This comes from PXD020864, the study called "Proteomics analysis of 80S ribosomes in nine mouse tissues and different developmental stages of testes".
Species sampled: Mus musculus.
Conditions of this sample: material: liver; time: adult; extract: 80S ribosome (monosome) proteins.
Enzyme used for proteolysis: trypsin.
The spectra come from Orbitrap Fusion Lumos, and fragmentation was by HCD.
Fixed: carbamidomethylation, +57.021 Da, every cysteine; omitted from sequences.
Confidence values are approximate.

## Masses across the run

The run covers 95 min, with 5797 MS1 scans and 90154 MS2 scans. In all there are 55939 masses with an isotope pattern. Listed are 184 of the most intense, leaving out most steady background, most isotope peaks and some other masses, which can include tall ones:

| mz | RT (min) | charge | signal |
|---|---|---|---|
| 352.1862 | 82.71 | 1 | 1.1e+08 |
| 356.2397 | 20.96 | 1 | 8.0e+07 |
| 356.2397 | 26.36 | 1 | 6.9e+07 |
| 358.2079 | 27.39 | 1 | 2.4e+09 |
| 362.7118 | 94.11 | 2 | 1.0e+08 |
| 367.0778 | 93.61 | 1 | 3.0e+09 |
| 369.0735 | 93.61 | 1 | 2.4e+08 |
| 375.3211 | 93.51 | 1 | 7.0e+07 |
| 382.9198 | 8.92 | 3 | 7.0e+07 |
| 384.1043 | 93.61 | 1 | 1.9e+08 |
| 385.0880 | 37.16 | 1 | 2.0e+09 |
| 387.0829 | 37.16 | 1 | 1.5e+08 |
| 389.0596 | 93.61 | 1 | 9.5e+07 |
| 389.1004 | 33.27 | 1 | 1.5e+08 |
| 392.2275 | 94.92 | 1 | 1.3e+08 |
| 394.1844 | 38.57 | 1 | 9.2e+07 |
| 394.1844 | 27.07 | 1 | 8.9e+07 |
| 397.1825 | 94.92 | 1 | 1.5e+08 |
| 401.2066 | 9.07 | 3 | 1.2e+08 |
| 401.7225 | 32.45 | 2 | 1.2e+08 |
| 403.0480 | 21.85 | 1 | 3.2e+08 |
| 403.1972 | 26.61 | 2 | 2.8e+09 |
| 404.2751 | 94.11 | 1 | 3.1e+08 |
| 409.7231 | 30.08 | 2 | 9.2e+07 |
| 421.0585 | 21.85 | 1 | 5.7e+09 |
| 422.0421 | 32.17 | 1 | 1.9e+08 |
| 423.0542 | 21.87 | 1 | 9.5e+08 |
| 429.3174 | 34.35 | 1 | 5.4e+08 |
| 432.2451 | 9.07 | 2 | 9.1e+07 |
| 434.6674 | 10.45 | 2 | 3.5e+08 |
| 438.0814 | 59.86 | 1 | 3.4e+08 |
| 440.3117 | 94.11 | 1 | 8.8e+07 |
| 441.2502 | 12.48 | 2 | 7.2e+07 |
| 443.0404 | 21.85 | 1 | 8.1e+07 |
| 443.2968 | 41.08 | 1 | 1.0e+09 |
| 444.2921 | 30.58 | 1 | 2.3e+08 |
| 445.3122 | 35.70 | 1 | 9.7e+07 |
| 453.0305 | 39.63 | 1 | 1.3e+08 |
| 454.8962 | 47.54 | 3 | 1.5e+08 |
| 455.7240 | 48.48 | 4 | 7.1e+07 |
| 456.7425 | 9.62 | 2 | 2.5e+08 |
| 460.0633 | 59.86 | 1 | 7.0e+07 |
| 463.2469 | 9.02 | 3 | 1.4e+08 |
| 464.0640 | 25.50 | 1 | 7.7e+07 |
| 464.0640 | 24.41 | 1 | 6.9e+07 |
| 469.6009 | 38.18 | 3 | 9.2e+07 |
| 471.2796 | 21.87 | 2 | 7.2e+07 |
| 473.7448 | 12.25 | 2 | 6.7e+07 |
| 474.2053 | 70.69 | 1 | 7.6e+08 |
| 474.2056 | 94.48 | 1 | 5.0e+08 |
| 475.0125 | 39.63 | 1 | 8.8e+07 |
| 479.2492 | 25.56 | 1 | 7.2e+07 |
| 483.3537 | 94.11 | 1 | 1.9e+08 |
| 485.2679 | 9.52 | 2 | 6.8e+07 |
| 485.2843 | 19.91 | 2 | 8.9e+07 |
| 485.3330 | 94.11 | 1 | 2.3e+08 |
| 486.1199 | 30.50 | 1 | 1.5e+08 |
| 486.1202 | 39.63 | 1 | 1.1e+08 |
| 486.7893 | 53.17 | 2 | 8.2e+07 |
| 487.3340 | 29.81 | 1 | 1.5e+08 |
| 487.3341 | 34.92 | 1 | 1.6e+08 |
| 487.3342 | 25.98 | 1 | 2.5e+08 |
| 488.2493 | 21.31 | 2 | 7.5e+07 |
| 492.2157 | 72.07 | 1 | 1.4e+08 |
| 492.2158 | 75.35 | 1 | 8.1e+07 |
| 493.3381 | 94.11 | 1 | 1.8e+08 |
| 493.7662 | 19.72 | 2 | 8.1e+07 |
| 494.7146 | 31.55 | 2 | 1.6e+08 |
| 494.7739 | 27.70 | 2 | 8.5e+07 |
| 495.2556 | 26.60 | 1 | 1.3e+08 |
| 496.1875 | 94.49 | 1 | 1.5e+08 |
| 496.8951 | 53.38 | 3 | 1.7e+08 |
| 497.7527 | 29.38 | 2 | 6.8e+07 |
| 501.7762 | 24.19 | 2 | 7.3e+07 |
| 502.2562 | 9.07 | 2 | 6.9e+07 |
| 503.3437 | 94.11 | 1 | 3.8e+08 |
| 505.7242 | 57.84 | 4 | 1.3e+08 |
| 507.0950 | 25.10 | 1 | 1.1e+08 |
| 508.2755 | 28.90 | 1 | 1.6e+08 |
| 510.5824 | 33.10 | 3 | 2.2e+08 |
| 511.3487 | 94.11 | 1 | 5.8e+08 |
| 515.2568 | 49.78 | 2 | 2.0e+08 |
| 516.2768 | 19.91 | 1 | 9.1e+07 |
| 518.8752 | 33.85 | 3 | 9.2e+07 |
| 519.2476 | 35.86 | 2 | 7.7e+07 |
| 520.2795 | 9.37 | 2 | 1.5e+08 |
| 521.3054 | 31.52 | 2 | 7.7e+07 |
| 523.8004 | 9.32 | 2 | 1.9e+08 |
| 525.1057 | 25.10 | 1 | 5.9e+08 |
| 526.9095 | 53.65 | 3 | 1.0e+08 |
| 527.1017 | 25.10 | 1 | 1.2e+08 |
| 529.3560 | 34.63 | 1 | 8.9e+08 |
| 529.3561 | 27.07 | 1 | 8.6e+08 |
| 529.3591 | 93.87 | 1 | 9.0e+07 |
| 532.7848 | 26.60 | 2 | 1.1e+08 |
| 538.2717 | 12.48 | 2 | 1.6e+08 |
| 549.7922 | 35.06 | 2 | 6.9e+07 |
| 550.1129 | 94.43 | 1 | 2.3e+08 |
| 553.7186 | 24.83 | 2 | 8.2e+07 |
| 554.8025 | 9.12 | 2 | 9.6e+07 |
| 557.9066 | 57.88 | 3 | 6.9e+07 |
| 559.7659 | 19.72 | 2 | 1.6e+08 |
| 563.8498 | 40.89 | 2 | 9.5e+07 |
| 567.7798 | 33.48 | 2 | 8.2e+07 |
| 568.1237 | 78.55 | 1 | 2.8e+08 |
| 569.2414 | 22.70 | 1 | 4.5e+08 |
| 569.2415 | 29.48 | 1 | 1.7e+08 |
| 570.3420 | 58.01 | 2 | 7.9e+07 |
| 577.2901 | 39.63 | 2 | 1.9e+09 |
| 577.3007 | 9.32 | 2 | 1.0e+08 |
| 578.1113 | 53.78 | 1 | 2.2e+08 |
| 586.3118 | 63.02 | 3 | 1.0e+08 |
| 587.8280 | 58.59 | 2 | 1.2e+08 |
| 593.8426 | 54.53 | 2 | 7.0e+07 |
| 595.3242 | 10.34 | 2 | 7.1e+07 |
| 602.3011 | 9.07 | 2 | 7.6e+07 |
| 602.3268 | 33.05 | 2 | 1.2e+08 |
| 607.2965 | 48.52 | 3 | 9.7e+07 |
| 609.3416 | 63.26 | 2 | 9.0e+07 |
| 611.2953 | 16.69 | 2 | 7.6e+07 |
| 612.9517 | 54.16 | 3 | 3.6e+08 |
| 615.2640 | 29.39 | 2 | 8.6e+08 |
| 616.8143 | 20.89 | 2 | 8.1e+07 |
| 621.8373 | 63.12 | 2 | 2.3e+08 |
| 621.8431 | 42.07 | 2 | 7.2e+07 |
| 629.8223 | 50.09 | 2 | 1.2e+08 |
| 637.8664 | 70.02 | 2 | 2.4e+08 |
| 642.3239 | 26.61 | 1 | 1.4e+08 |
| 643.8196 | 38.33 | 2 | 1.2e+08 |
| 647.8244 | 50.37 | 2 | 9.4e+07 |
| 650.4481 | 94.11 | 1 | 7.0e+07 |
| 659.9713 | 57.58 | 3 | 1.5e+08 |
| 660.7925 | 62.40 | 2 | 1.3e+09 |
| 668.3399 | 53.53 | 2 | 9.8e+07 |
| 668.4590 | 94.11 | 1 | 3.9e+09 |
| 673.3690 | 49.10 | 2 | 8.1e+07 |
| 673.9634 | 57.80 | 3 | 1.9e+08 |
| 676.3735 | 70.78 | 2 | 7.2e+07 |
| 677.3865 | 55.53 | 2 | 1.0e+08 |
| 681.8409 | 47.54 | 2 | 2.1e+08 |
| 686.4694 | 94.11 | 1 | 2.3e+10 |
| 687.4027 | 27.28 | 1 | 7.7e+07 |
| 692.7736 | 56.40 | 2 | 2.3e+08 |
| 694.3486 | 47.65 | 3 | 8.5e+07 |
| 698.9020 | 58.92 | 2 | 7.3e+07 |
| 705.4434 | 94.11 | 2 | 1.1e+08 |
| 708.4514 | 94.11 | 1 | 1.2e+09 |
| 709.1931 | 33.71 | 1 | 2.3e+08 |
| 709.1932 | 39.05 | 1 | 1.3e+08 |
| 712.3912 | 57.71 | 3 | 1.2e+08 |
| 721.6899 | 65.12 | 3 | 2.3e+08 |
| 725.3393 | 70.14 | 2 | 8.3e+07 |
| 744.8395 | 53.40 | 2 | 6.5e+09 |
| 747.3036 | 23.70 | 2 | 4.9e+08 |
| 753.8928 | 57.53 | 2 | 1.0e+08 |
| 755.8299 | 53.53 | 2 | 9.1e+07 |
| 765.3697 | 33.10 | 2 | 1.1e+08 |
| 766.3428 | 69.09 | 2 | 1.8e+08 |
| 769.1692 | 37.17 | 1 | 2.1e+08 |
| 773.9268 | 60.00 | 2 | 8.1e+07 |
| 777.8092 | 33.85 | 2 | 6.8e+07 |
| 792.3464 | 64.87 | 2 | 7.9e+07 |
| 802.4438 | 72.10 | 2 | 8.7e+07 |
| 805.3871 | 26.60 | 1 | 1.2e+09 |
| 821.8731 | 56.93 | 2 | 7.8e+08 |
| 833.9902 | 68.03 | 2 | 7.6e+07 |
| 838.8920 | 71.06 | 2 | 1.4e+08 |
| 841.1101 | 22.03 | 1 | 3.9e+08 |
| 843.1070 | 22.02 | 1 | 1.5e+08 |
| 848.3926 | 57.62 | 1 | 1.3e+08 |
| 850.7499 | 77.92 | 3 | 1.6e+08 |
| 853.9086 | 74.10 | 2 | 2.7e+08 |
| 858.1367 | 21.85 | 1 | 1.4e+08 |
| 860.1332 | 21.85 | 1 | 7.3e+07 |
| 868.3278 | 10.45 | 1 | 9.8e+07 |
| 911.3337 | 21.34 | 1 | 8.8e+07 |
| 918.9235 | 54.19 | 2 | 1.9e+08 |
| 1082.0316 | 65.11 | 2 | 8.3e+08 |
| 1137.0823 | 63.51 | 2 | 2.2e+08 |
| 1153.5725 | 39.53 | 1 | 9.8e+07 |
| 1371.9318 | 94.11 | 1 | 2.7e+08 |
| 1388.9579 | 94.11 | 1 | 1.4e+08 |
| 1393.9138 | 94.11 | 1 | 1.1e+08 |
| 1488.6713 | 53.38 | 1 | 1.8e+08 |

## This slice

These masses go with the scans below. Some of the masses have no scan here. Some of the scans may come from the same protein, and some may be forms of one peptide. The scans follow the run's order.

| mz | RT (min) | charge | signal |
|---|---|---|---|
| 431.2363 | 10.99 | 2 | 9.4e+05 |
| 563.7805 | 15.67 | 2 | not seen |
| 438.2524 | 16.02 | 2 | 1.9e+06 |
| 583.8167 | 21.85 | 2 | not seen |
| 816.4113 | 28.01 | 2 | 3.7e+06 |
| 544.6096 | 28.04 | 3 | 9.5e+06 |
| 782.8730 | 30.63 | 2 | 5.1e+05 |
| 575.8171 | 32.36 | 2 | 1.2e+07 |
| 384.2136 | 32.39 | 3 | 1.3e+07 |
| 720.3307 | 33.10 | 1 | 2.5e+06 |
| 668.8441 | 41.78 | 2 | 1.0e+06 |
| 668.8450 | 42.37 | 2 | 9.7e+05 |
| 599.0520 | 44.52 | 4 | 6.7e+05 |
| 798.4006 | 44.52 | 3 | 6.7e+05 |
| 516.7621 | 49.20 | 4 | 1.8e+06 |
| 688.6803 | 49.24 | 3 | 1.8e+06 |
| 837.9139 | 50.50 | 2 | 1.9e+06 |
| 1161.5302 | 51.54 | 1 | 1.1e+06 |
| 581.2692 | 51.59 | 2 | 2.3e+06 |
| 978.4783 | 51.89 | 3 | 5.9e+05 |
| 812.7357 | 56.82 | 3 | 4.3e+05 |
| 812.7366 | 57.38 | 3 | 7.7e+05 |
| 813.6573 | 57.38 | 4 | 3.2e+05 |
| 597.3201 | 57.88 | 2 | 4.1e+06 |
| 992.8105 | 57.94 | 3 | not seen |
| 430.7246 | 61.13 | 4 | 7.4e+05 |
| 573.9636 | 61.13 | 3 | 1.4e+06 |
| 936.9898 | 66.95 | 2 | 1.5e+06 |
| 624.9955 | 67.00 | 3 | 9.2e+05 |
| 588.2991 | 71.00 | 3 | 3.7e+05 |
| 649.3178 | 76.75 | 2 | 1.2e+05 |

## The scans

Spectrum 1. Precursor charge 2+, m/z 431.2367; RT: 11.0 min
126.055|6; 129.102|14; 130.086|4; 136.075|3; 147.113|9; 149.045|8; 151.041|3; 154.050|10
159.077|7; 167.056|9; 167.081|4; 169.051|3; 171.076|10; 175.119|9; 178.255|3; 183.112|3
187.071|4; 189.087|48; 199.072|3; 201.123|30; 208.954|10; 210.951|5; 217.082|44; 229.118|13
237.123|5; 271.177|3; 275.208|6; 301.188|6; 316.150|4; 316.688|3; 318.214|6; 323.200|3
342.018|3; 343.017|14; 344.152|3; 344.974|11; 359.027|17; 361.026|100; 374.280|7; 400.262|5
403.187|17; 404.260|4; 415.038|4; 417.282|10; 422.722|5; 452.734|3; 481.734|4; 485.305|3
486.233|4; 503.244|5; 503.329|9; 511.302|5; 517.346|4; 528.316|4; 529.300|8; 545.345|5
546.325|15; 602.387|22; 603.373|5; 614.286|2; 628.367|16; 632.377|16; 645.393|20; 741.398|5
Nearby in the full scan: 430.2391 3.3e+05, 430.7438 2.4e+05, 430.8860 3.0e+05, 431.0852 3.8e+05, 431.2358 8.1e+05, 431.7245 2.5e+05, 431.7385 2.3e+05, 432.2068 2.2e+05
Fragment annotation: {"147.113": "y1 +K", "318.214": "y2 +K(carb)", "417.282": "y3 +V", "546.325": "y4 +E", "645.393": "y5 +V", "323.200": "y5 2+", "217.082": "b2 +SE", "316.150": "b3 +V", "129.102": "y1-H2O", "130.086": "y1-NH3", "301.188": "y2-NH3", "528.316": "y4-H2O", "529.300": "y4-NH3", "628.367": "y5-NH3", "199.072": "b2-H2O", "189.087": "a2", "422.722": "parent-NH3 2+"}
Leading candidate: SEVEVK(carb)K - good, 90%

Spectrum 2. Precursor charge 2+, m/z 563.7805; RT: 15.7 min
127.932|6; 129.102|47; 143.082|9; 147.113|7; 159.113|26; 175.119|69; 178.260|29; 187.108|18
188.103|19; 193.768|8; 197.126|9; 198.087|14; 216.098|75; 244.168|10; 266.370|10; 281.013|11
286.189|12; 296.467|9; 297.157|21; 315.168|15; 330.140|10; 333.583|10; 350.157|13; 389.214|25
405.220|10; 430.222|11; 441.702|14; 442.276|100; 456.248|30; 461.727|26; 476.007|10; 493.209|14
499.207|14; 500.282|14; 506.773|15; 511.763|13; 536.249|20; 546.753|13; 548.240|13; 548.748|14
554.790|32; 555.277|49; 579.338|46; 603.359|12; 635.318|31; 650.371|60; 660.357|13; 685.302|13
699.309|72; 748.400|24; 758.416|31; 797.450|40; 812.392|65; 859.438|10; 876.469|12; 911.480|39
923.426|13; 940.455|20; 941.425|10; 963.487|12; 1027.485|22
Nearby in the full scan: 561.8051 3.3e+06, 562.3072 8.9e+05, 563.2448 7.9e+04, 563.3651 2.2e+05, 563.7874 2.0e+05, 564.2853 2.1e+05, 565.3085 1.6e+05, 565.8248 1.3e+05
Fragment annotation: {"147.113": "y1 +K", "389.214": "y3 +NQ", "536.249": "y4 +M(ox)", "699.309": "y5 +Y", "350.157": "y5 2+", "812.392": "y6 +L", "940.455": "y7 +Q", "1027.485": "y8 +S", "187.108": "b2 +VS", "315.168": "b3 +Q", "129.102": "y1-H2O", "635.318": "y5-CH4SO", "748.400": "y6-CH4SO", "923.426": "y7-NH3", "963.487": "y8-CH4SO", "297.157": "b3-H2O", "159.113": "a2", "555.277": "parent-NH3 2+"}
Leading candidate: VSQLYM(ox)NQK - firm, 99%
Probably mixed in: NTNFAHPAVR, 2+, precursor 563.79. Ions: y1 175.119, b2 216.098, b3 330.140, y4 442.276, y5 579.338, y6 650.371, b6 685.302, y8 911.480

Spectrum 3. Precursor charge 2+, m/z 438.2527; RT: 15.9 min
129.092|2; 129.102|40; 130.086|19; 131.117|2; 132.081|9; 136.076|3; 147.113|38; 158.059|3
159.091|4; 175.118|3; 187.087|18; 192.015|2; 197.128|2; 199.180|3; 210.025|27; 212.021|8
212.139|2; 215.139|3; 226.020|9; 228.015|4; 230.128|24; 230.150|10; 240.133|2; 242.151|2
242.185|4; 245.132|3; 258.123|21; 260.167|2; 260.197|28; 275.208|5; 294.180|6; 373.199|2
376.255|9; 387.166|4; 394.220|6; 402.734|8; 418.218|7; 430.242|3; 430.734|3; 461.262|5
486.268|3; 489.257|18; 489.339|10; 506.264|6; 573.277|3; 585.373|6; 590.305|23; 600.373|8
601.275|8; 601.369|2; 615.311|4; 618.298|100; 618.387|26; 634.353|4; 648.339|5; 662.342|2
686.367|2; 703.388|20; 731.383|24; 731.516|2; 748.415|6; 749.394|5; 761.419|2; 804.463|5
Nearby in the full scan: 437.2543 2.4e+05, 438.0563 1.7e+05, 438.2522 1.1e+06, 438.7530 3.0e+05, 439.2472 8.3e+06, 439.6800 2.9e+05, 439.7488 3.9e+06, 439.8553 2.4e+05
Fragment annotation: {"147.113": "y1 +K", "275.208": "y2 +K", "376.255": "y3 +T", "489.339": "y4 +I", "618.387": "y5 +E", "804.463": "y6 +W", "402.734": "y6 2+", "258.123": "b2 +AW", "387.166": "b3 +E", "129.102": "y1-H2O", "130.086": "y1-NH3", "600.373": "y5-H2O", "394.220": "y6-NH3 2+", "230.128": "a2", "159.091": "immonium W"}
Leading candidate: AWEITKK - firm, 99%
Probably mixed in: RNFAELK, 2+, precursor 439.25. Ions: y2 260.197, b3 418.218, b4 489.257, b5 618.298, b6 731.383

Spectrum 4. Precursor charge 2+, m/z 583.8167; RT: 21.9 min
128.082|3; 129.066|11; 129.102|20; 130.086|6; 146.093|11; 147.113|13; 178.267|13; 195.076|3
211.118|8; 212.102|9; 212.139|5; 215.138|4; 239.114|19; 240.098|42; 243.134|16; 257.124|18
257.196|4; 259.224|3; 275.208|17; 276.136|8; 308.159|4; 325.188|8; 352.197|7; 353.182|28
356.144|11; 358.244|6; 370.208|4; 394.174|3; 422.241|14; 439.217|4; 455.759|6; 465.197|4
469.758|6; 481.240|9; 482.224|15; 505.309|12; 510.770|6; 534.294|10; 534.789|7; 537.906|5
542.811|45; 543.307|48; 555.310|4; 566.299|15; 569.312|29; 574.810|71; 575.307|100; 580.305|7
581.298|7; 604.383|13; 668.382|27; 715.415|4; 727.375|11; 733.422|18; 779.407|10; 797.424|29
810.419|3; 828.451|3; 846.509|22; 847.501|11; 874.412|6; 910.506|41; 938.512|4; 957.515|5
Fragment annotation: {"147.113": "y1 +K", "275.208": "y2 +K", "422.241": "y3 +M(ox)", "569.312": "y4 +F", "668.382": "y5 +V", "797.424": "y6 +E", "910.506": "y7 +L", "455.759": "y7 2+", "257.124": "b2 +QQ", "370.208": "b3 +L", "510.770": "b8 2+", "129.102": "y1-H2O", "130.086": "y1-NH3", "257.196": "y2-H2O", "358.244": "y3-CH4SO", "505.309": "y4-CH4SO", "604.383": "y5-CH4SO", "733.422": "y6-CH4SO", "779.407": "y6-H2O", "846.509": "y7-CH4SO", "239.114": "b2-H2O", "240.098": "b2-NH3", "352.197": "b3-H2O", "353.182": "b3-NH3", "481.240": "b4-H2O", "482.224": "b4-NH3", "580.305": "b5-H2O", "581.298": "b5-NH3", "727.375": "b6-H2O", "874.412": "b7-H2O", "574.810": "parent-H2O 2+", "575.307": "parent-NH3 2+", "215.138": "internal-LE-CO", "243.134": "internal-LE", "276.136": "internal-M(ox)K"}
Leading candidate: QQLEVFM(ox)KK - firm, 99%

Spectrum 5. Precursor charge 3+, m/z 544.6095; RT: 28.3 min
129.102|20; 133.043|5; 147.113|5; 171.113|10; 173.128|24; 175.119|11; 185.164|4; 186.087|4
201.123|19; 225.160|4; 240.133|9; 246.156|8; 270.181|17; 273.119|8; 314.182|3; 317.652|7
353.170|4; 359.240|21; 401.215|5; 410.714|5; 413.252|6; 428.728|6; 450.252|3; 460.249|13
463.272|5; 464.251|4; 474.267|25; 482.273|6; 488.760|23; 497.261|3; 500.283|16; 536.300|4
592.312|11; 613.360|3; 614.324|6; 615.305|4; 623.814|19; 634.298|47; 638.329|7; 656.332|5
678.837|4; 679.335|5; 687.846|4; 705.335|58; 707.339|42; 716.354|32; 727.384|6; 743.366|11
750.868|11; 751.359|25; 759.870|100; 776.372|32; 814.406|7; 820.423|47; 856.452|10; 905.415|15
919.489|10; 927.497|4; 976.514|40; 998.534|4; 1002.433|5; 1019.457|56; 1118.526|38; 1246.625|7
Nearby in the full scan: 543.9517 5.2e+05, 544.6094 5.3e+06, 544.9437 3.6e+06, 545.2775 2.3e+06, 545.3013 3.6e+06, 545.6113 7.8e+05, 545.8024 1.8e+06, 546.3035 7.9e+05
Fragment annotation: {"175.119": "y1 +R", "246.156": "y2 +A", "359.240": "y3 +I", "474.267": "y4 +D", "634.298": "y5 +C", "317.652": "y5 2+", "705.335": "y6 +A", "353.170": "y6 2+", "776.372": "y7 +A", "905.415": "y8 +E", "1019.457": "y9 +N", "1118.526": "y10 +V", "1246.625": "y11 +K", "623.814": "y11 2+", "687.846": "y12 2+ +Q", "716.354": "y13 2+ +G", "759.870": "y14 2+ +S", "201.123": "b2 +IS", "856.452": "b8", "428.728": "b8 2+", "927.497": "b9 +A", "464.251": "b9 2+", "998.534": "b10 +A", "1002.433": "y9-NH3", "615.305": "y11-NH3 2+", "678.837": "y12-H2O 2+", "679.335": "y12-NH3 2+", "750.868": "y14-H2O 2+", "751.359": "y14-NH3 2+", "240.133": "b3-H2O", "173.128": "a2", "186.087": "internal-GQ", "273.119": "internal-SGQ", "314.182": "internal-GQK", "401.215": "internal-SGQK", "413.252": "internal-GQKV", "133.043": "immonium C(cam)"}
Leading candidate: ISGQKVNEAACDIAR - firm, 99%
Probably mixed in: IGVLDEGKMK, 2+, precursor 545.30. Ions: y1 147.113, b2 171.113, b3 270.181, y4 463.272, y5 592.312, y6 707.339, y7 820.423, y8 919.489, y9 976.514

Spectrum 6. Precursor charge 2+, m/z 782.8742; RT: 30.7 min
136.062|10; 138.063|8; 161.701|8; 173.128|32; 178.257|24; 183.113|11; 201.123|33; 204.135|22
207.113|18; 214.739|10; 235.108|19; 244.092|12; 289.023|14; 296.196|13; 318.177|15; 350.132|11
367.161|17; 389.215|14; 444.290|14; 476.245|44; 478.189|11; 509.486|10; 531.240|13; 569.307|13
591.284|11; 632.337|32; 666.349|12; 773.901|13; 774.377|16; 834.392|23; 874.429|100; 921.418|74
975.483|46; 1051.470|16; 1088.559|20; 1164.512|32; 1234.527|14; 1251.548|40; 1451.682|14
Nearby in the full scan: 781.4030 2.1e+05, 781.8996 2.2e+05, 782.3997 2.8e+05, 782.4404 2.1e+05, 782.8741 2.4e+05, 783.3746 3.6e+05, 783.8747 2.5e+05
Fragment annotation: {"204.135": "y2 +GK", "318.177": "y3 +N", "389.215": "y4 +A", "476.245": "y5 +S", "632.337": "y7 +GV", "834.392": "y9 +SN(deam)", "921.418": "y10 +S", "1164.512": "y12 +NE", "1251.548": "y13 +S", "1451.682": "y15 +SL", "201.123": "b2 +IS", "1234.527": "y13-NH3", "183.113": "b2-H2O", "296.196": "b3-H2O", "173.128": "a2", "774.377": "parent-NH3 2+", "244.092": "internal-NE"}
Leading candidate: ISLSNESSN(deam)GVSANGK - firm, 98%

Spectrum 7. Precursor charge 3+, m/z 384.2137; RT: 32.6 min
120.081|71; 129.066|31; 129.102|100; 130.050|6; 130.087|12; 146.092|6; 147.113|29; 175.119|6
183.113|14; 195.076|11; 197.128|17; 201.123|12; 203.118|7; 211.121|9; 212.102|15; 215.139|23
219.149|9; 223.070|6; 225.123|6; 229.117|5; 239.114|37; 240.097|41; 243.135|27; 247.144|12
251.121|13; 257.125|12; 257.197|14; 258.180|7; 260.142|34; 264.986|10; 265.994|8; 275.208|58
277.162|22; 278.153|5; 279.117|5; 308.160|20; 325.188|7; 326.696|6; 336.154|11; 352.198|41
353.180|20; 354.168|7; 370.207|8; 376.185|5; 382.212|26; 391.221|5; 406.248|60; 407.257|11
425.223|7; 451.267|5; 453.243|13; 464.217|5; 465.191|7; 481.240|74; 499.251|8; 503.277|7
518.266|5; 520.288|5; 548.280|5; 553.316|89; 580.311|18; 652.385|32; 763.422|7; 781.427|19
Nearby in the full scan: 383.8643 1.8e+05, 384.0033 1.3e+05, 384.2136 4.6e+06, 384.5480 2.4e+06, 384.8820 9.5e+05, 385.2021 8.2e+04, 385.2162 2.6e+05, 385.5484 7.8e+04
Compared with scan 4, the neutral mass is about 16.00 Da lighter. Recurring here: that scan's b2, b3, y1 and y2. Moved by the same mass: that scan's y3 to 406.248, y4 to 553.316, y5 to 652.385, y6 to 781.427.
Fragment annotation: {"147.113": "y1 +K", "275.208": "y2 +K", "406.248": "y3 +M", "553.316": "y4 +F", "277.162": "y4 2+", "652.385": "y5 +V", "326.696": "y5 2+", "781.427": "y6 +E", "391.221": "y6 2+", "257.125": "b2 +QQ", "370.207": "b3 +L", "499.251": "b4 +E", "129.102": "y1-H2O", "130.087": "y1-NH3", "257.197": "y2-H2O", "258.180": "y2-NH3", "763.422": "y6-H2O", "382.212": "y6-H2O 2+", "503.277": "y8-NH3 2+", "239.114": "b2-H2O", "240.097": "b2-NH3", "352.198": "b3-H2O", "353.180": "b3-NH3", "481.240": "b4-H2O", "580.311": "b5-H2O", "201.123": "internal-EV-CO", "215.139": "internal-LE-CO", "219.149": "internal-VF-CO", "225.123": "internal-LE-H2O", "229.117": "internal-EV", "243.135": "internal-LE", "247.144": "internal-VF", "251.121": "internal-FM-CO", "260.142": "internal-MK", "279.117": "internal-FM", "376.185": "internal-EVF", "120.081": "immonium F"}
Leading candidate: QQLEVFMKK - firm, 99%

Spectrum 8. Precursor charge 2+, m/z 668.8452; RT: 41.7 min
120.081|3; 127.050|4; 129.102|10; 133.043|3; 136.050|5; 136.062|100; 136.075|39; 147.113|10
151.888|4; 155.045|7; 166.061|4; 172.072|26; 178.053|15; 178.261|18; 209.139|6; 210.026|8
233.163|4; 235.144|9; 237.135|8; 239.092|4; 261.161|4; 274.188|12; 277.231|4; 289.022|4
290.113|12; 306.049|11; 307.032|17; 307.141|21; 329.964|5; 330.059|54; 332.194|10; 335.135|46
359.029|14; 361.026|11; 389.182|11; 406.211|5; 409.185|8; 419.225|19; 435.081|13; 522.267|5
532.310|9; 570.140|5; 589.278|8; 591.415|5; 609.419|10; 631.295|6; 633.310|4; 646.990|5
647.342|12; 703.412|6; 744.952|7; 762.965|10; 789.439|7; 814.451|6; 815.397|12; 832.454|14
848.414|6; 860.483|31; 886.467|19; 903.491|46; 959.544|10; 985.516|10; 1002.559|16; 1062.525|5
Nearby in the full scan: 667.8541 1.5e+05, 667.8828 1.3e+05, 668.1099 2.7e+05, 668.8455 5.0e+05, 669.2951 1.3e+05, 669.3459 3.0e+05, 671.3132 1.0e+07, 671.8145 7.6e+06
Fragment annotation: {"147.113": "y1 +K", "332.194": "y3 +GQ", "419.225": "y4 +S", "532.310": "y5 +I", "703.412": "y6 +K(carb)", "832.454": "y7 +E", "903.491": "y8 +A", "1002.559": "y9 +V", "172.072": "b2 +GN", "335.135": "b3 +Y", "1062.525": "b10", "129.102": "y1-H2O", "814.451": "y7-H2O", "886.467": "y8-NH3", "155.045": "b2-NH3", "307.141": "a3", "136.075": "immonium Y"}
Leading candidate: GNYVAEK(carb)ISGQK - good, 90%

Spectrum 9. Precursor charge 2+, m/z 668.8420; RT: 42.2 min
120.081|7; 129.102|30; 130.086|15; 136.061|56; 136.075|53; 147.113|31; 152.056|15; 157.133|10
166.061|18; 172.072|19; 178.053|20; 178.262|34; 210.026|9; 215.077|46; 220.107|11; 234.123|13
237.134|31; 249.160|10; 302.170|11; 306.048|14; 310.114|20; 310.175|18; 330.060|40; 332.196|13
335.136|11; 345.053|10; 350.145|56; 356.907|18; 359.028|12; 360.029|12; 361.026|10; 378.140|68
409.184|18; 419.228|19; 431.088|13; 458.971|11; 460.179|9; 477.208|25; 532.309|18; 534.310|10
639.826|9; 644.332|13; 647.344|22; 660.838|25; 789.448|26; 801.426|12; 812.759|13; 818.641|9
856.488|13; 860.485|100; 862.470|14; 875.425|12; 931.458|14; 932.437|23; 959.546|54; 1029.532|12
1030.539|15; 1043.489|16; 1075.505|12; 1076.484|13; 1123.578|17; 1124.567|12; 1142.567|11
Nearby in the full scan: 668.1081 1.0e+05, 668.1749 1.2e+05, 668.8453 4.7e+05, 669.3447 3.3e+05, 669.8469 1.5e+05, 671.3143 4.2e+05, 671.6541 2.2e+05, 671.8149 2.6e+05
The same precursor as scan 8. A modification may sit on another residue here, which would move the fragments between the two sites. Shared peaks include scan 8's y1, y3, y4 and y5.
Fragment annotation: {"147.113": "y1 +K", "332.196": "y3 +GQ", "419.228": "y4 +S", "532.309": "y5 +I", "789.448": "y7 +EK", "860.485": "y8 +A", "959.546": "y9 +V", "215.077": "b2 +(carb)-GN", "378.140": "b3 +Y", "477.208": "b4 +V", "129.102": "y1-H2O", "130.086": "y1-NH3", "460.179": "b4-NH3", "350.145": "a3", "136.075": "immonium Y"}
Leading candidate: (carb)-GNYVAEKISGQK - fair, 80%

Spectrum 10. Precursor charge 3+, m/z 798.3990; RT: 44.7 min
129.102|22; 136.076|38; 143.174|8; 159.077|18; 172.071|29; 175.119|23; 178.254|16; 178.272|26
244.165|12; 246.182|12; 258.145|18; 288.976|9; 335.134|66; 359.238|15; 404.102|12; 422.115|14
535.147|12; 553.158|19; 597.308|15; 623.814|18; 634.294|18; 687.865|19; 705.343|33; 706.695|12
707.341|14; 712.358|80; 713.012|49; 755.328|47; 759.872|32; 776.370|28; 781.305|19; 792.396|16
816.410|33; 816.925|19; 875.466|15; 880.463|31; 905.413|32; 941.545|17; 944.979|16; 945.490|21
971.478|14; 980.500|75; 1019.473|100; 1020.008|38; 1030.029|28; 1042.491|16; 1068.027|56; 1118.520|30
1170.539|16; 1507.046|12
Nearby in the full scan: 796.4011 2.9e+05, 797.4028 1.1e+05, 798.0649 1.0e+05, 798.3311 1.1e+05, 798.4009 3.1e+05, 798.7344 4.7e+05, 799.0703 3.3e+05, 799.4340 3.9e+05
Against scan 5, this peptide measures about 761.37 Da heavier. The peaks in common include scan 5's y3, y6, y7, y8, y9, y10, y11 2+ and y14 2+.
Fragment annotation: {"175.119": "y1 +R", "359.238": "y3 +IA", "705.343": "y6 +ACD", "776.370": "y7 +A", "905.413": "y8 +E", "1019.473": "y9 +N", "1118.520": "y10 +V", "623.814": "y11 2+ +K", "759.872": "y14 2+ +SGQ", "816.410": "y15 2+ +I", "944.979": "y17 2+ +EK", "980.500": "y18 2+ +A", "1030.029": "y19 2+ +V", "172.071": "b2 +GN", "335.134": "b3 +Y", "634.294": "b6 +VAE", "875.466": "b8 +KI", "687.865": "b13 2+", "880.463": "b17 2+", "707.341": "y13-H2O 2+", "971.478": "y18-H2O 2+", "792.396": "parent-H2O 3+", "258.145": "internal-EK", "136.076": "immonium Y"}
Leading candidate: GNYVAEKISGQKVNEAACDIAR - firm, 99%

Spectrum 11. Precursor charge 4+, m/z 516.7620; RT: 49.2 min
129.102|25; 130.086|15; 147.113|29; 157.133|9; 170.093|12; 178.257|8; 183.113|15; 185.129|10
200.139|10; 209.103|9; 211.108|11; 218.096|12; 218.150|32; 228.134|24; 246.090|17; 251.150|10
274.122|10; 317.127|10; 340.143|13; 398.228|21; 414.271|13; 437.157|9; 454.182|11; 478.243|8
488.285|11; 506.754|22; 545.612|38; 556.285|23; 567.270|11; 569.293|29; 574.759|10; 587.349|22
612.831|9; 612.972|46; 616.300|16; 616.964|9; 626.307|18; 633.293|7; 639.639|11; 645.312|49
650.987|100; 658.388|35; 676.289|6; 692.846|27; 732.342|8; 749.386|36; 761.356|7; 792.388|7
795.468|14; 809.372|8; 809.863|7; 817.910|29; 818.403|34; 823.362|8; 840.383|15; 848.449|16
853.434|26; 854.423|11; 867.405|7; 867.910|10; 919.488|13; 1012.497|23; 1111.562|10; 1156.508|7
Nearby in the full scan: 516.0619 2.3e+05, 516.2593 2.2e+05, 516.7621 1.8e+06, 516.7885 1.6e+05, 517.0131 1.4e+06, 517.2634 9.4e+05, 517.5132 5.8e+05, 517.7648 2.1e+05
Fragment annotation: {"147.113": "y1 +K", "218.150": "y2 +A", "488.285": "y5 +NGV", "587.349": "y6 +V", "658.388": "y7 +A", "398.228": "y8 2+ +H", "478.243": "y9 2+ +C", "1012.497": "y10 +G", "506.754": "y10 2+", "1111.562": "y11 +V", "556.285": "y11 2+", "612.831": "y12 2+ +I", "692.846": "y13 2+ +C", "749.386": "y14 2+ +L", "817.910": "y15 2+ +H", "545.612": "y15 3+", "853.434": "y16 2+ +A", "569.293": "y16 3+", "612.972": "y17 3+ +M", "650.987": "y18 3+ +N", "228.134": "b2 +IN", "567.270": "b5 +MAH", "840.383": "b7 +LC", "616.300": "b17 3+", "129.102": "y1-H2O", "130.086": "y1-NH3", "211.108": "b2-NH3", "823.362": "b7-NH3", "200.139": "a2", "209.103": "internal-AH", "218.096": "internal-NM-CO", "246.090": "internal-NM", "251.150": "internal-HL", "274.122": "internal-LC", "317.127": "internal-NMA", "340.143": "internal-MAH"}
Leading candidate: INMAHLCIVGCHAVNGVAK - firm, 99%

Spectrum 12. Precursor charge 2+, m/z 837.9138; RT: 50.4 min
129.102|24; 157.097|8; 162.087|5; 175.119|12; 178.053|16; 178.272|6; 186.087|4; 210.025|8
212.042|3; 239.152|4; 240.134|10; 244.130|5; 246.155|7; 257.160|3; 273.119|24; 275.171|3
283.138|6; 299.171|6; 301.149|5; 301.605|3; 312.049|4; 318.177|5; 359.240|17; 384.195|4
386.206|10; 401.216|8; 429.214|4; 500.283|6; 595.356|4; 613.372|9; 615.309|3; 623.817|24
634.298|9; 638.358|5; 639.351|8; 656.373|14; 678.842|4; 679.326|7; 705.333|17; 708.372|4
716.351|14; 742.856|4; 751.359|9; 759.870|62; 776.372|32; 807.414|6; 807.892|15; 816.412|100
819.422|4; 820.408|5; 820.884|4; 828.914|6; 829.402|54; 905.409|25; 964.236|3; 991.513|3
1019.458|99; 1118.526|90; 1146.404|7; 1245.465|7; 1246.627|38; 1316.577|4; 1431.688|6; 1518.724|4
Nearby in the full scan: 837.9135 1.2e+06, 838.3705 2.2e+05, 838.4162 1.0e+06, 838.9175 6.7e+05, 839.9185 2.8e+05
Against scan 5, this peptide measures about 43.01 Da heavier. Recurring here: scan 5's y7, y8, y9, y10, y11, y11 2+, y13 2+ and y14 2+. Shifted by that mass: scan 5's b2 to 244.130.
Fragment annotation: {"175.119": "y1 +R", "246.155": "y2 +A", "359.240": "y3 +I", "634.298": "y5 +CD", "705.333": "y6 +A", "776.372": "y7 +A", "905.409": "y8 +E", "1019.458": "y9 +N", "1118.526": "y10 +V", "1246.627": "y11 +K", "623.817": "y11 2+", "1431.688": "y13 +GQ", "716.351": "y13 2+", "1518.724": "y14 +S", "759.870": "y14 2+", "157.097": "b1 +(carb)-I", "244.130": "b2 +S", "301.149": "b3 +G", "429.214": "b4 +Q", "656.373": "b6 +KV", "1316.577": "b12", "615.309": "y11-NH3 2+", "678.842": "y12-H2O 2+", "679.326": "y12-NH3 2+", "751.359": "y14-NH3 2+", "283.138": "b3-H2O", "638.358": "b6-H2O", "639.351": "b6-NH3", "129.102": "a1", "401.216": "a4", "828.914": "parent-H2O 2+", "829.402": "parent-NH3 2+", "186.087": "internal-GQ", "257.160": "internal-QK", "273.119": "internal-SGQ"}
Leading candidate: (carb)-ISGQKVNEAACDIAR - good, 85%

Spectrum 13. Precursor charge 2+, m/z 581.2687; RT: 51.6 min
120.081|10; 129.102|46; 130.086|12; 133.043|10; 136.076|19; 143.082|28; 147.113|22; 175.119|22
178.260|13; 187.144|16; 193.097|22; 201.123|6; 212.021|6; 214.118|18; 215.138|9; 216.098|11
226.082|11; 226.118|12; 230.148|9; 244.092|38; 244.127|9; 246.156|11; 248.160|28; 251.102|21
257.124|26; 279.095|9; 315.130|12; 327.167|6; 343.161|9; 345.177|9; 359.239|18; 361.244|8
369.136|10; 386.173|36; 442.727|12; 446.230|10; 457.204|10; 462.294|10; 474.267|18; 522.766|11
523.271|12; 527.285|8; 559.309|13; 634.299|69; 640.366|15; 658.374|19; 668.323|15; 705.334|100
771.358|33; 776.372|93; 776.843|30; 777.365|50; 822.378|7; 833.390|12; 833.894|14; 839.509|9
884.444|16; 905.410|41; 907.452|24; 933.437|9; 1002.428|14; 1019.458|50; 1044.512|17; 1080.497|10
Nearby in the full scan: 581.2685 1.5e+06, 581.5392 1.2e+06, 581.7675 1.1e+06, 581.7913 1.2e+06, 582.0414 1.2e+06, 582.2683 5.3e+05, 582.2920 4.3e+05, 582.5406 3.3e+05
Against scan 12, the neutral mass is about 513.29 Da lighter. Recurring here: that scan's y1, y2, y3, y5, y6, y7, y8 and y9. Shifted by that mass: that scan's b6 to 143.082 (b1 here).
Fragment annotation: {"175.119": "y1 +R", "246.156": "y2 +A", "359.239": "y3 +I", "474.267": "y4 +D", "634.299": "y5 +C", "705.334": "y6 +A", "776.372": "y7 +A", "905.410": "y8 +E", "1019.458": "y9 +N", "143.082": "b1 +(carb)-V", "257.124": "b2 +N", "457.204": "b4 +EA", "1002.428": "y9-NH3", "216.098": "internal-NE-CO", "226.082": "internal-NE-H2O", "244.092": "internal-NE", "315.130": "internal-NEA", "133.043": "immonium C(cam)"}
Leading candidate: (carb)-VNEAACDIAR - good, 90%

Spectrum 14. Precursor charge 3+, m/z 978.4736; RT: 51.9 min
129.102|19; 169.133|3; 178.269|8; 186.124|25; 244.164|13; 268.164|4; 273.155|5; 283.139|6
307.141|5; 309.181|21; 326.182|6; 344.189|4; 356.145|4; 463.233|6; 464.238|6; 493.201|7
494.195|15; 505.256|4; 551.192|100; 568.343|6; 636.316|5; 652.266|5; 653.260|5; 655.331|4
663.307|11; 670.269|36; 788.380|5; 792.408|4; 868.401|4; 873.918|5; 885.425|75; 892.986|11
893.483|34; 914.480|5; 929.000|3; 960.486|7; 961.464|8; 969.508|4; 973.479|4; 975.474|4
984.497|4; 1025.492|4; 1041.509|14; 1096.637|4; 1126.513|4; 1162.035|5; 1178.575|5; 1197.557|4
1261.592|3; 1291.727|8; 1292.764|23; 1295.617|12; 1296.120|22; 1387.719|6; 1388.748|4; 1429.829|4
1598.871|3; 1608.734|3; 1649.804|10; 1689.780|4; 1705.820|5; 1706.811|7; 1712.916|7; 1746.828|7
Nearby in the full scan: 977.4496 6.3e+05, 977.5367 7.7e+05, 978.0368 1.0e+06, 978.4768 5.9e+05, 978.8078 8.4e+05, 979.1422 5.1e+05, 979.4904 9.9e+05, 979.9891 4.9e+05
Fragment annotation: {"505.256": "y4", "788.380": "y7 +PGE", "885.425": "y8 +P", "984.497": "y9 +V", "1041.509": "y10 +G", "1178.575": "y11 +H", "1746.828": "y17", "873.918": "y17 2+", "1126.513": "y21 2+", "1162.035": "y22 2+ +A", "1197.557": "y23 2+ +A", "1295.617": "y25 2+ +PV", "344.189": "b4", "914.480": "b10", "975.474": "b20 2+", "868.401": "y8-NH3", "326.182": "b4-H2O", "268.164": "internal-PVA", "273.155": "internal-SGK", "1296.120": "y25 2+ M+1"}
Leading candidate: ASGKPVAATMCIGPEGDLHGVPPGECAVR - good, 90%

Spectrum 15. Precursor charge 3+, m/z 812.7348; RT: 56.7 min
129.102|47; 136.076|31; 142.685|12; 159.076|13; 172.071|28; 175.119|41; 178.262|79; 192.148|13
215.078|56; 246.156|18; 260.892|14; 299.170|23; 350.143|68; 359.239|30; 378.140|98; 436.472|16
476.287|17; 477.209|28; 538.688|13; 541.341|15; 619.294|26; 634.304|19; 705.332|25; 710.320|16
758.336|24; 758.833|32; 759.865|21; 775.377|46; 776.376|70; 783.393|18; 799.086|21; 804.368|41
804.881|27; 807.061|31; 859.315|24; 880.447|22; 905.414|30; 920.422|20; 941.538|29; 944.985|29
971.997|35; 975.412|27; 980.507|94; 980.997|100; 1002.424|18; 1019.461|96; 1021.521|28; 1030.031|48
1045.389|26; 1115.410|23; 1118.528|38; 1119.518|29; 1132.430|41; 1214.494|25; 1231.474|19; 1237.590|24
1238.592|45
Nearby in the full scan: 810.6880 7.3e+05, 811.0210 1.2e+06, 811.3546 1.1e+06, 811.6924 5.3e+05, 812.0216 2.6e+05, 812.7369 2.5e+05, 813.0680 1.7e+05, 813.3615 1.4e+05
Against scan 10, this peptide measures about 43.01 Da heavier. Recurring here: scan 10's y7, y8, y9, y10, y14 2+, y17 2+, y18 2+ and y19 2+. Moved by the same mass: scan 10's b2 to 215.078, b3 to 378.140.
Fragment annotation: {"175.119": "y1 +R", "246.156": "y2 +A", "359.239": "y3 +I", "634.304": "y5 +CD", "705.332": "y6 +A", "776.376": "y7 +A", "905.414": "y8 +E", "1019.461": "y9 +N", "1118.528": "y10 +V", "759.865": "y14 2+", "880.447": "y16 2+ +KI", "944.985": "y17 2+ +E", "980.507": "y18 2+ +A", "1030.031": "y19 2+ +V", "215.078": "b2 +(carb)-GN", "378.140": "b3 +Y", "477.209": "b4 +V", "1002.424": "y9-NH3", "971.997": "y18-NH3 2+", "1021.521": "y19-NH3 2+", "350.143": "a3", "807.061": "parent-NH3 3+", "136.076": "immonium Y"}
Leading candidate: (carb)-GNYVAEKISGQKVNEAACDIAR - good, 85%

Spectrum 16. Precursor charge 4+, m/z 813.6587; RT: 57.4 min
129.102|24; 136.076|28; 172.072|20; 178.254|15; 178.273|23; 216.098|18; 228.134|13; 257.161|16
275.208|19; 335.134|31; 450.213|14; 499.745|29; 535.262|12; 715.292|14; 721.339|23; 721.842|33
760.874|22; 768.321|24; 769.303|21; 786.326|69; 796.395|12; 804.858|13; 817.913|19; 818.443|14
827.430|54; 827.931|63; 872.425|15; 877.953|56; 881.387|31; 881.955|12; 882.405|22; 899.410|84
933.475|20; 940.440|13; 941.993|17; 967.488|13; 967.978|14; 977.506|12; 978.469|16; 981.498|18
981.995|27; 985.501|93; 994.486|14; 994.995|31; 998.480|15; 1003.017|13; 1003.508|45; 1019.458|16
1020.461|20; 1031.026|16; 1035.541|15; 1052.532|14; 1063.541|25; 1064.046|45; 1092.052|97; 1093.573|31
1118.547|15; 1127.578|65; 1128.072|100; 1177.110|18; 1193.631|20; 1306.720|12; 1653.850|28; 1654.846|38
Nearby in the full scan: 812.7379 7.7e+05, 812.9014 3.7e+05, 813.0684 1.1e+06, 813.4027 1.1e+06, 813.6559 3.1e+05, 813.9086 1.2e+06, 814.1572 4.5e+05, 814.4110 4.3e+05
Fragment annotation: {"275.208": "y2 +KK", "1193.631": "y10", "1306.720": "y11 +L", "1653.850": "y14 +PSY", "827.430": "y14 2+", "877.953": "y15 2+ +T", "941.993": "y16 2+ +Q", "985.501": "y17 2+ +S", "1063.541": "y19 2+ +GV", "1092.052": "y20 2+ +G", "1127.578": "y21 2+ +A", "1177.110": "y22 2+ +V", "228.134": "b2 +QV", "715.292": "b7", "786.326": "b8 +A", "899.410": "b9 +L", "998.480": "b10 +V", "129.102": "y1-H2O", "933.475": "y16-NH3 2+", "768.321": "b8-H2O", "769.303": "b8-NH3", "216.098": "internal-SQ", "136.076": "immonium Y", "827.931": "y14 2+ M+1", "1064.046": "y19 2+ M+1", "1128.072": "y21 2+ M+1", "1654.846": "y14 M+1"}
Leading candidate: QVADEGDALVAGGVSQTPSYLSCKSEVEVKK - good, 90%

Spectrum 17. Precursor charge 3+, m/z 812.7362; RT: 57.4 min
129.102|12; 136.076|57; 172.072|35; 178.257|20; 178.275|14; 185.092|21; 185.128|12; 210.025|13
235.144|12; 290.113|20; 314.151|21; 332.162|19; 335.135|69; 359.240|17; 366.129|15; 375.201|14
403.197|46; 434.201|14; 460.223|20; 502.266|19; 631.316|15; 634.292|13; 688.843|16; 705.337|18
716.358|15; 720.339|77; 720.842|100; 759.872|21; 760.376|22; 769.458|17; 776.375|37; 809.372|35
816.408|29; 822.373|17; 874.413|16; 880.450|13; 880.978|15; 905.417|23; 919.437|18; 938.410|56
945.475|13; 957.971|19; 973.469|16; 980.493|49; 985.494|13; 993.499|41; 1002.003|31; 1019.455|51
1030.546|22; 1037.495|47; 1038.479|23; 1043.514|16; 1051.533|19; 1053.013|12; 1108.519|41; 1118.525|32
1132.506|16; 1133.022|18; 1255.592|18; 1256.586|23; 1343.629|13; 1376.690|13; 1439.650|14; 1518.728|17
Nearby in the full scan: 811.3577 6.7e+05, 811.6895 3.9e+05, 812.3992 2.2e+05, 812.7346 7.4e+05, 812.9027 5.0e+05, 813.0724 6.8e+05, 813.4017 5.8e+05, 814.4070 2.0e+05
Same precursor as scan 15. A modification may sit on another residue here, which would move the fragments between the two sites. Shared peaks include scan 15's y3, y6, y7, y8, y9, y10 and y14 2+.
Fragment annotation: {"359.240": "y3 +IAR", "705.337": "y6 +ACD", "776.375": "y7 +A", "905.417": "y8 +E", "1019.455": "y9 +N", "1118.525": "y10 +V", "716.358": "y13 2+ +GQK", "1518.728": "y14 +S", "759.872": "y14 2+", "816.408": "y15 2+ +I", "1002.003": "y18 2+ +AEK(carb)", "1051.533": "y19 2+ +V", "172.072": "b2 +GN", "335.135": "b3 +Y", "434.201": "b4 +V", "634.292": "b6 +AE", "403.197": "b7 2+ +K(carb)", "957.971": "y17-NH3 2+", "993.499": "y18-NH3 2+", "973.469": "b18-NH3 2+", "136.076": "immonium Y", "760.376": "y14 2+ M+1"}
Leading candidate: GNYVAEK(carb)ISGQKVNEAACDIAR - good, 85%

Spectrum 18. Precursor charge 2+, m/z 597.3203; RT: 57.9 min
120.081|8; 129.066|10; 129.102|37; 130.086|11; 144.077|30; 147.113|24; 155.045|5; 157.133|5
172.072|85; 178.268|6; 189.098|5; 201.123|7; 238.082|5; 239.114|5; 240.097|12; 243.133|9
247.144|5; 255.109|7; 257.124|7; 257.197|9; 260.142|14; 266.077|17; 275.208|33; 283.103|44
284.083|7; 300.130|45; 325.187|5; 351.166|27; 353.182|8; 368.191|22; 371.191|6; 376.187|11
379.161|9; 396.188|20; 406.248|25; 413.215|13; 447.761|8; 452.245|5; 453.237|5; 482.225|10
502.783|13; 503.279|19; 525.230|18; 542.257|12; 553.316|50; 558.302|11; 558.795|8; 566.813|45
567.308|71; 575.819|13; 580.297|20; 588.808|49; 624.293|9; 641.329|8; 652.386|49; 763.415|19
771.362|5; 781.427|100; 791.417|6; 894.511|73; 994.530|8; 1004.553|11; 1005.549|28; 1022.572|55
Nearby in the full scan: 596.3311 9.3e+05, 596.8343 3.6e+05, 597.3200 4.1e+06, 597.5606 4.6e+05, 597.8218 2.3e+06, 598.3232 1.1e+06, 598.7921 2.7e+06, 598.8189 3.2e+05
Compared with scan 7, this peptide measures about 43.01 Da heavier. Shared peaks include scan 7's y1, y2, y3, y4, y5 and y6. Moved by the same mass: that scan's b2 to 300.130, b3 to 413.215, b4 to 542.257.
Fragment annotation: {"147.113": "y1 +K", "275.208": "y2 +K", "406.248": "y3 +M", "553.316": "y4 +F", "652.386": "y5 +V", "781.427": "y6 +E", "894.511": "y7 +L", "447.761": "y7 2+", "1022.572": "y8 +Q", "172.072": "b1 +(carb)-Q", "300.130": "b2 +Q", "413.215": "b3 +L", "542.257": "b4 +E", "641.329": "b5 +V", "129.102": "y1-H2O", "130.086": "y1-NH3", "257.197": "y2-H2O", "763.415": "y6-H2O", "1004.553": "y8-H2O", "1005.549": "y8-NH3", "502.783": "y8-H2O 2+", "503.279": "y8-NH3 2+", "283.103": "b2-NH3", "396.188": "b3-NH3", "525.230": "b4-NH3", "624.293": "b5-NH3", "771.362": "b6-NH3", "144.077": "a1", "588.808": "parent-NH3 2+", "243.133": "internal-LE", "247.144": "internal-VF", "260.142": "internal-MK", "353.182": "internal-QLE-H2O", "371.191": "internal-QLE", "376.187": "internal-EVF", "120.081": "immonium F"}
Leading candidate: (carb)-QQLEVFMKK - good, 90%

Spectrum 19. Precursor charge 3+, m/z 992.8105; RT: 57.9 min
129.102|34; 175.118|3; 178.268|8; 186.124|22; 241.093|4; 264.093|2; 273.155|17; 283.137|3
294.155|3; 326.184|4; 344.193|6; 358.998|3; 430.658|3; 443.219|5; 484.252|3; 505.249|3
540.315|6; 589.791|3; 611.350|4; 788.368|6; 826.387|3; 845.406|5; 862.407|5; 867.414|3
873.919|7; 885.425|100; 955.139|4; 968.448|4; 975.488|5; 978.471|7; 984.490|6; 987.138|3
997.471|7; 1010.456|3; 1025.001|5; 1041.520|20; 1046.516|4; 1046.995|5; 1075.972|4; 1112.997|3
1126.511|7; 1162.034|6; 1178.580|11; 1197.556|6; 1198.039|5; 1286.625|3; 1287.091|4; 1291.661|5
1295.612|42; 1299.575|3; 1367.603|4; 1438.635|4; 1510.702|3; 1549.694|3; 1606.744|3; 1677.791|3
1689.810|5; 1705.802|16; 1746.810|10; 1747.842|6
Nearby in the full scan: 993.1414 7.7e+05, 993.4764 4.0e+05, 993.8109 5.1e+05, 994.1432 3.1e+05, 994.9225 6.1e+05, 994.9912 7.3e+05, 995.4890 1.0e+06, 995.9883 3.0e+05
Against scan 14, this peptide measures about 43.01 Da heavier. The peaks in common include scan 14's y10, y11, y17, y17 2+, y21 2+, y22 2+, y23 2+ and y25 2+.
Fragment annotation: {"175.118": "y1 +R", "505.249": "y4 +CAV", "788.368": "y7 +PGE", "885.425": "y8 +P", "443.219": "y8 2+", "984.490": "y9 +V", "1041.520": "y10 +G", "1178.580": "y11 +H", "589.791": "y11 2+", "1291.661": "y12 +L", "1689.810": "y16", "845.406": "y16 2+", "1746.810": "y17 +G", "873.919": "y17 2+", "1010.456": "y19 2+ +CI", "1075.972": "y20 2+ +M", "1126.511": "y21 2+ +T", "1162.034": "y22 2+ +A", "1197.556": "y23 2+ +A", "1295.612": "y25 2+ +PV", "484.252": "b5", "968.448": "b19 2+", "1046.516": "b21 2+ +GV", "867.414": "y8-H2O", "1286.625": "y25-H2O 2+", "1287.091": "y25-NH3 2+", "241.093": "b3-H2O", "987.138": "parent-NH3 3+", "186.124": "internal-GK", "273.155": "internal-SGK", "294.155": "internal-HGV"}
Leading candidate: (carb)-ASGKPVAATMCIGPEGDLHGVPPGECAVR - fair, 70%; else ASGK(carb)PVAATMCIGPEGDLHGVPPGECAVR - speculative, 10%

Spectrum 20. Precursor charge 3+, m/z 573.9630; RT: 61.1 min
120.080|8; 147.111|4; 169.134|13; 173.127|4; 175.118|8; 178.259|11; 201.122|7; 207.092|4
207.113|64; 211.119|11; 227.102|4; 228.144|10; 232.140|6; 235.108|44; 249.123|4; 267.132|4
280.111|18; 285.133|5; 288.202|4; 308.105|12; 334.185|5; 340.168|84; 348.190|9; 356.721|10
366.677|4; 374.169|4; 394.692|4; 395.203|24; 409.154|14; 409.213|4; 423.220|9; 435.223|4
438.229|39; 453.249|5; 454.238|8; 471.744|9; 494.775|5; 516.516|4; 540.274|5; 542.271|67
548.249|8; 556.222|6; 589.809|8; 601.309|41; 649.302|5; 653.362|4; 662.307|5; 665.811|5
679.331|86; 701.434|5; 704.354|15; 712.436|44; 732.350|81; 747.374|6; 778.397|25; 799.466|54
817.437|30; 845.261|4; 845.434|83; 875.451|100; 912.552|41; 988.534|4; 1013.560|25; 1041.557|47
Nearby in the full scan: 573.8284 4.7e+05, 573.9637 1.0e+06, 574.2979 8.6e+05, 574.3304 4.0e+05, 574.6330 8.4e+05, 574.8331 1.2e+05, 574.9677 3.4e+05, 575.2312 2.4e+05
Fragment annotation: {"175.118": "y1 +R", "232.140": "y2 +G", "395.203": "y3 +Y", "542.271": "y4 +F", "679.331": "y5 +H", "340.168": "y5 2+", "778.397": "y6 +V", "875.451": "y7 +P", "438.229": "y7 2+", "988.534": "y8 +L", "494.775": "y8 2+", "228.144": "b2 +AR", "454.238": "b4 +PE", "601.309": "b5 +F", "732.350": "b6 +M", "366.677": "b6 2+", "845.434": "b7 +L", "423.220": "b7 2+", "471.744": "b8 2+ +P", "1041.557": "b9 +V", "589.809": "b10 2+ +H", "662.307": "y5-NH3", "211.119": "b2-NH3", "704.354": "a6", "817.437": "a7", "1013.560": "a9", "227.102": "internal-PE", "285.133": "internal-HF", "334.185": "internal-PVH", "374.169": "internal-PEF", "120.080": "immonium F"}
Leading candidate: ARPEFMLPVHFYGR - firm, 99%
Probably mixed in: SFLSPNQILK, 2+, precursor 573.83. Ions: y1 147.111, b2 235.108, b3 348.190, b4 435.223, y6 712.436, y7 799.466, y8 912.552

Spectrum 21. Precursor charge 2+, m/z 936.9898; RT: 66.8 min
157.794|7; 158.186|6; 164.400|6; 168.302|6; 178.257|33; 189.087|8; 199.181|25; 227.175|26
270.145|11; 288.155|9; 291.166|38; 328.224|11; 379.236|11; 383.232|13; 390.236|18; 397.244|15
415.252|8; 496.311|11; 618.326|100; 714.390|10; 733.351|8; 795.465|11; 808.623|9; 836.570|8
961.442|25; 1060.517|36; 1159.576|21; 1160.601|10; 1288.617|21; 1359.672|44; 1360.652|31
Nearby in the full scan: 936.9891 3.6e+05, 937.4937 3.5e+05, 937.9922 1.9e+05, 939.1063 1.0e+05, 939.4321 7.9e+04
Fragment annotation: {"291.166": "y3 +GSK", "390.236": "y4 +V", "618.326": "y6 +PM", "733.351": "y7 +D", "961.442": "y9 +NN", "1060.517": "y10 +V", "1159.576": "y11 +V", "1288.617": "y12 +E", "1359.672": "y13 +A", "227.175": "b2 +LI", "328.224": "b3 +T", "415.252": "b4 +S", "714.390": "b7 +VAE", "397.244": "b4-H2O", "496.311": "b5-H2O", "795.465": "b8-H2O", "199.181": "a2", "189.087": "internal-TS", "270.145": "internal-TSV-H2O", "288.155": "internal-TSV"}
Leading candidate: LITSVAEVVNNDPMVGSK - firm, 99%

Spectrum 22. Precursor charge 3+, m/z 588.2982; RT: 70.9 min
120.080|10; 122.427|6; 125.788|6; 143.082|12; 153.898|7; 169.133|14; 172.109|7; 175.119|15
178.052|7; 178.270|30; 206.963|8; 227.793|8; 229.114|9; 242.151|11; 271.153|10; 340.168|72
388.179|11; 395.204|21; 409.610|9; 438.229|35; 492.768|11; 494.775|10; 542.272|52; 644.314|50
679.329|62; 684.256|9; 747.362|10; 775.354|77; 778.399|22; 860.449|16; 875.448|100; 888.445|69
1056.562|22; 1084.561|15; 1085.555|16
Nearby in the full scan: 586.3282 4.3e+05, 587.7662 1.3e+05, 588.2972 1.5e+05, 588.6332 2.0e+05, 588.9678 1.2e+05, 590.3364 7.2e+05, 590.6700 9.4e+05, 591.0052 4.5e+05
Relative to scan 20, the neutral mass is about 43.01 Da heavier. The peaks in common include scan 20's y3, y4, y5, y5 2+, y6, y7, y7 2+ and y8 2+. Moved by the same mass, divided by the ion's charge: scan 20's b2 to 271.153, b5 to 644.314, b6 to 775.354, b6 2+ to 388.179, b7 to 888.445.
Fragment annotation: {"175.119": "y1 +R", "395.204": "y3 +YG", "542.272": "y4 +F", "679.329": "y5 +H", "340.168": "y5 2+", "778.399": "y6 +V", "875.448": "y7 +P", "438.229": "y7 2+", "494.775": "y8 2+ +L", "271.153": "b2 +(carb)-AR", "644.314": "b5 +PEF", "775.354": "b6 +M", "388.179": "b6 2+", "888.445": "b7 +L", "1084.561": "b9 +PV", "747.362": "a6", "860.449": "a7", "1056.562": "a9", "120.080": "immonium F", "1085.555": "b9 M+1"}
Leading candidate: (carb)-ARPEFMLPVHFYGR - fair, 80%

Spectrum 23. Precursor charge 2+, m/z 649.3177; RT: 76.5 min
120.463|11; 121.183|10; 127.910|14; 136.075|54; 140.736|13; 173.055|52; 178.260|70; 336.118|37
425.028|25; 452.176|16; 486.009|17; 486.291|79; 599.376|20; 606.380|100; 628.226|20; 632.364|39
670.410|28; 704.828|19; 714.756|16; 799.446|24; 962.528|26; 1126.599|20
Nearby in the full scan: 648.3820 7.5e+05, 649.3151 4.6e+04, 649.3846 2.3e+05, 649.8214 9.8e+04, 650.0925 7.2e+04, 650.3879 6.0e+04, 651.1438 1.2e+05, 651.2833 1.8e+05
Fragment annotation: {"486.291": "y4", "599.376": "y5 +L", "670.410": "y6 +A", "799.446": "y7 +E", "962.528": "y8 +Y", "173.055": "b1 +(carb)-E", "336.118": "b2 +Y", "628.226": "b4 +YE", "136.075": "immonium Y"}
Leading candidate: (carb)-EYYEALPELK - good, 90%

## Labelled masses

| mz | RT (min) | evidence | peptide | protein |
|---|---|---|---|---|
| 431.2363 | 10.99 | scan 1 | SEVEVK(carb)K | Bhmt |
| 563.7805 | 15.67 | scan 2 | VSQLYM(ox)NQK | Pygl |
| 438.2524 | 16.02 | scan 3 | AWEITKK | Pygl (or a close relative) |
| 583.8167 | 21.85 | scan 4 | QQLEVFM(ox)KK | Bhmt |
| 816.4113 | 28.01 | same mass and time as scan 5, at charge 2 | ISGQKVNEAACDIAR | Bhmt |
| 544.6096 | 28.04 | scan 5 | ISGQKVNEAACDIAR | Bhmt |
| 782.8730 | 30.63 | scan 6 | ISLSNESSN(deam)GVSANGK | Pygl |
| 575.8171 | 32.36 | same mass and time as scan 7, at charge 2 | QQLEVFMKK | Bhmt |
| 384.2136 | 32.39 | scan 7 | QQLEVFMKK | Bhmt |
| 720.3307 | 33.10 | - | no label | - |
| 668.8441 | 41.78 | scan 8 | GNYVAEK(carb)ISGQK | Bhmt |
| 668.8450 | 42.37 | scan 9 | (carb)-GNYVAEKISGQK (uncertain) | Bhmt, if the peptide is right |
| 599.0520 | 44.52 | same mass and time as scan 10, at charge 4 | GNYVAEKISGQKVNEAACDIAR | Bhmt |
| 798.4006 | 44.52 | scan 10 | GNYVAEKISGQKVNEAACDIAR | Bhmt |
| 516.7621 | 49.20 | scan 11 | INMAHLCIVGCHAVNGVAK | Pygl |
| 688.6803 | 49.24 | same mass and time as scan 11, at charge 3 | INMAHLCIVGCHAVNGVAK | Pygl |
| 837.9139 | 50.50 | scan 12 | (carb)-ISGQKVNEAACDIAR | Bhmt |
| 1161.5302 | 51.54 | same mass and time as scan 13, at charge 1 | (carb)-VNEAACDIAR | Bhmt |
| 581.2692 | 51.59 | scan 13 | (carb)-VNEAACDIAR | Bhmt |
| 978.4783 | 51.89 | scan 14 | ASGKPVAATMCIGPEGDLHGVPPGECAVR | Bhmt |
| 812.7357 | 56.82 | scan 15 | (carb)-GNYVAEKISGQKVNEAACDIAR | Bhmt |
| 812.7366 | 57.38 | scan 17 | GNYVAEK(carb)ISGQKVNEAACDIAR | Bhmt |
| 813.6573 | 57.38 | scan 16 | QVADEGDALVAGGVSQTPSYLSCKSEVEVKK | Bhmt |
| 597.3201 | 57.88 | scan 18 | (carb)-QQLEVFMKK | Bhmt |
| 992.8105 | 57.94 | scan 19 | (carb)-ASGKPVAATMCIGPEGDLHGVPPGECAVR (uncertain) | Bhmt, if the peptide is right |
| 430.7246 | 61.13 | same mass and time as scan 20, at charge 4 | ARPEFMLPVHFYGR | Pygl |
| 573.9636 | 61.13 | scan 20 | ARPEFMLPVHFYGR | Pygl |
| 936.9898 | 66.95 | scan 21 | LITSVAEVVNNDPMVGSK | Pygl |
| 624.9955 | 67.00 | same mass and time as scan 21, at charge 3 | LITSVAEVVNNDPMVGSK | Pygl |
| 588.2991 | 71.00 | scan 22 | (carb)-ARPEFMLPVHFYGR (uncertain) | Pygl, if the peptide is right |
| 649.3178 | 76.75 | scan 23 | (carb)-EYYEALPELK | Pygl |

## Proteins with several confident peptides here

- Scans 1, 4, 5, 7, 8, 10, 12, 13, 14, 15, 16, 17 and 18: 8 peptides of Betaine--homocysteine S-methyltransferase 1 (Bhmt, O35490). These scans cover residues 87-139, 143-151 and 176-204 of its 407 residues. Scans 9 and 19 may belong here too.
- Scans 2, 3, 6, 11, 20, 21 and 23: 7 peptides of Glycogen phosphorylase, liver form (Pygl, Q9ET01). These scans cover residues 193-206, 365-371, 440-458, 623-640, 731-740, 788-796 and 835-850 of its 850 residues. 1 of the peptides could also come from a close relative. Scan 22 may belong here too.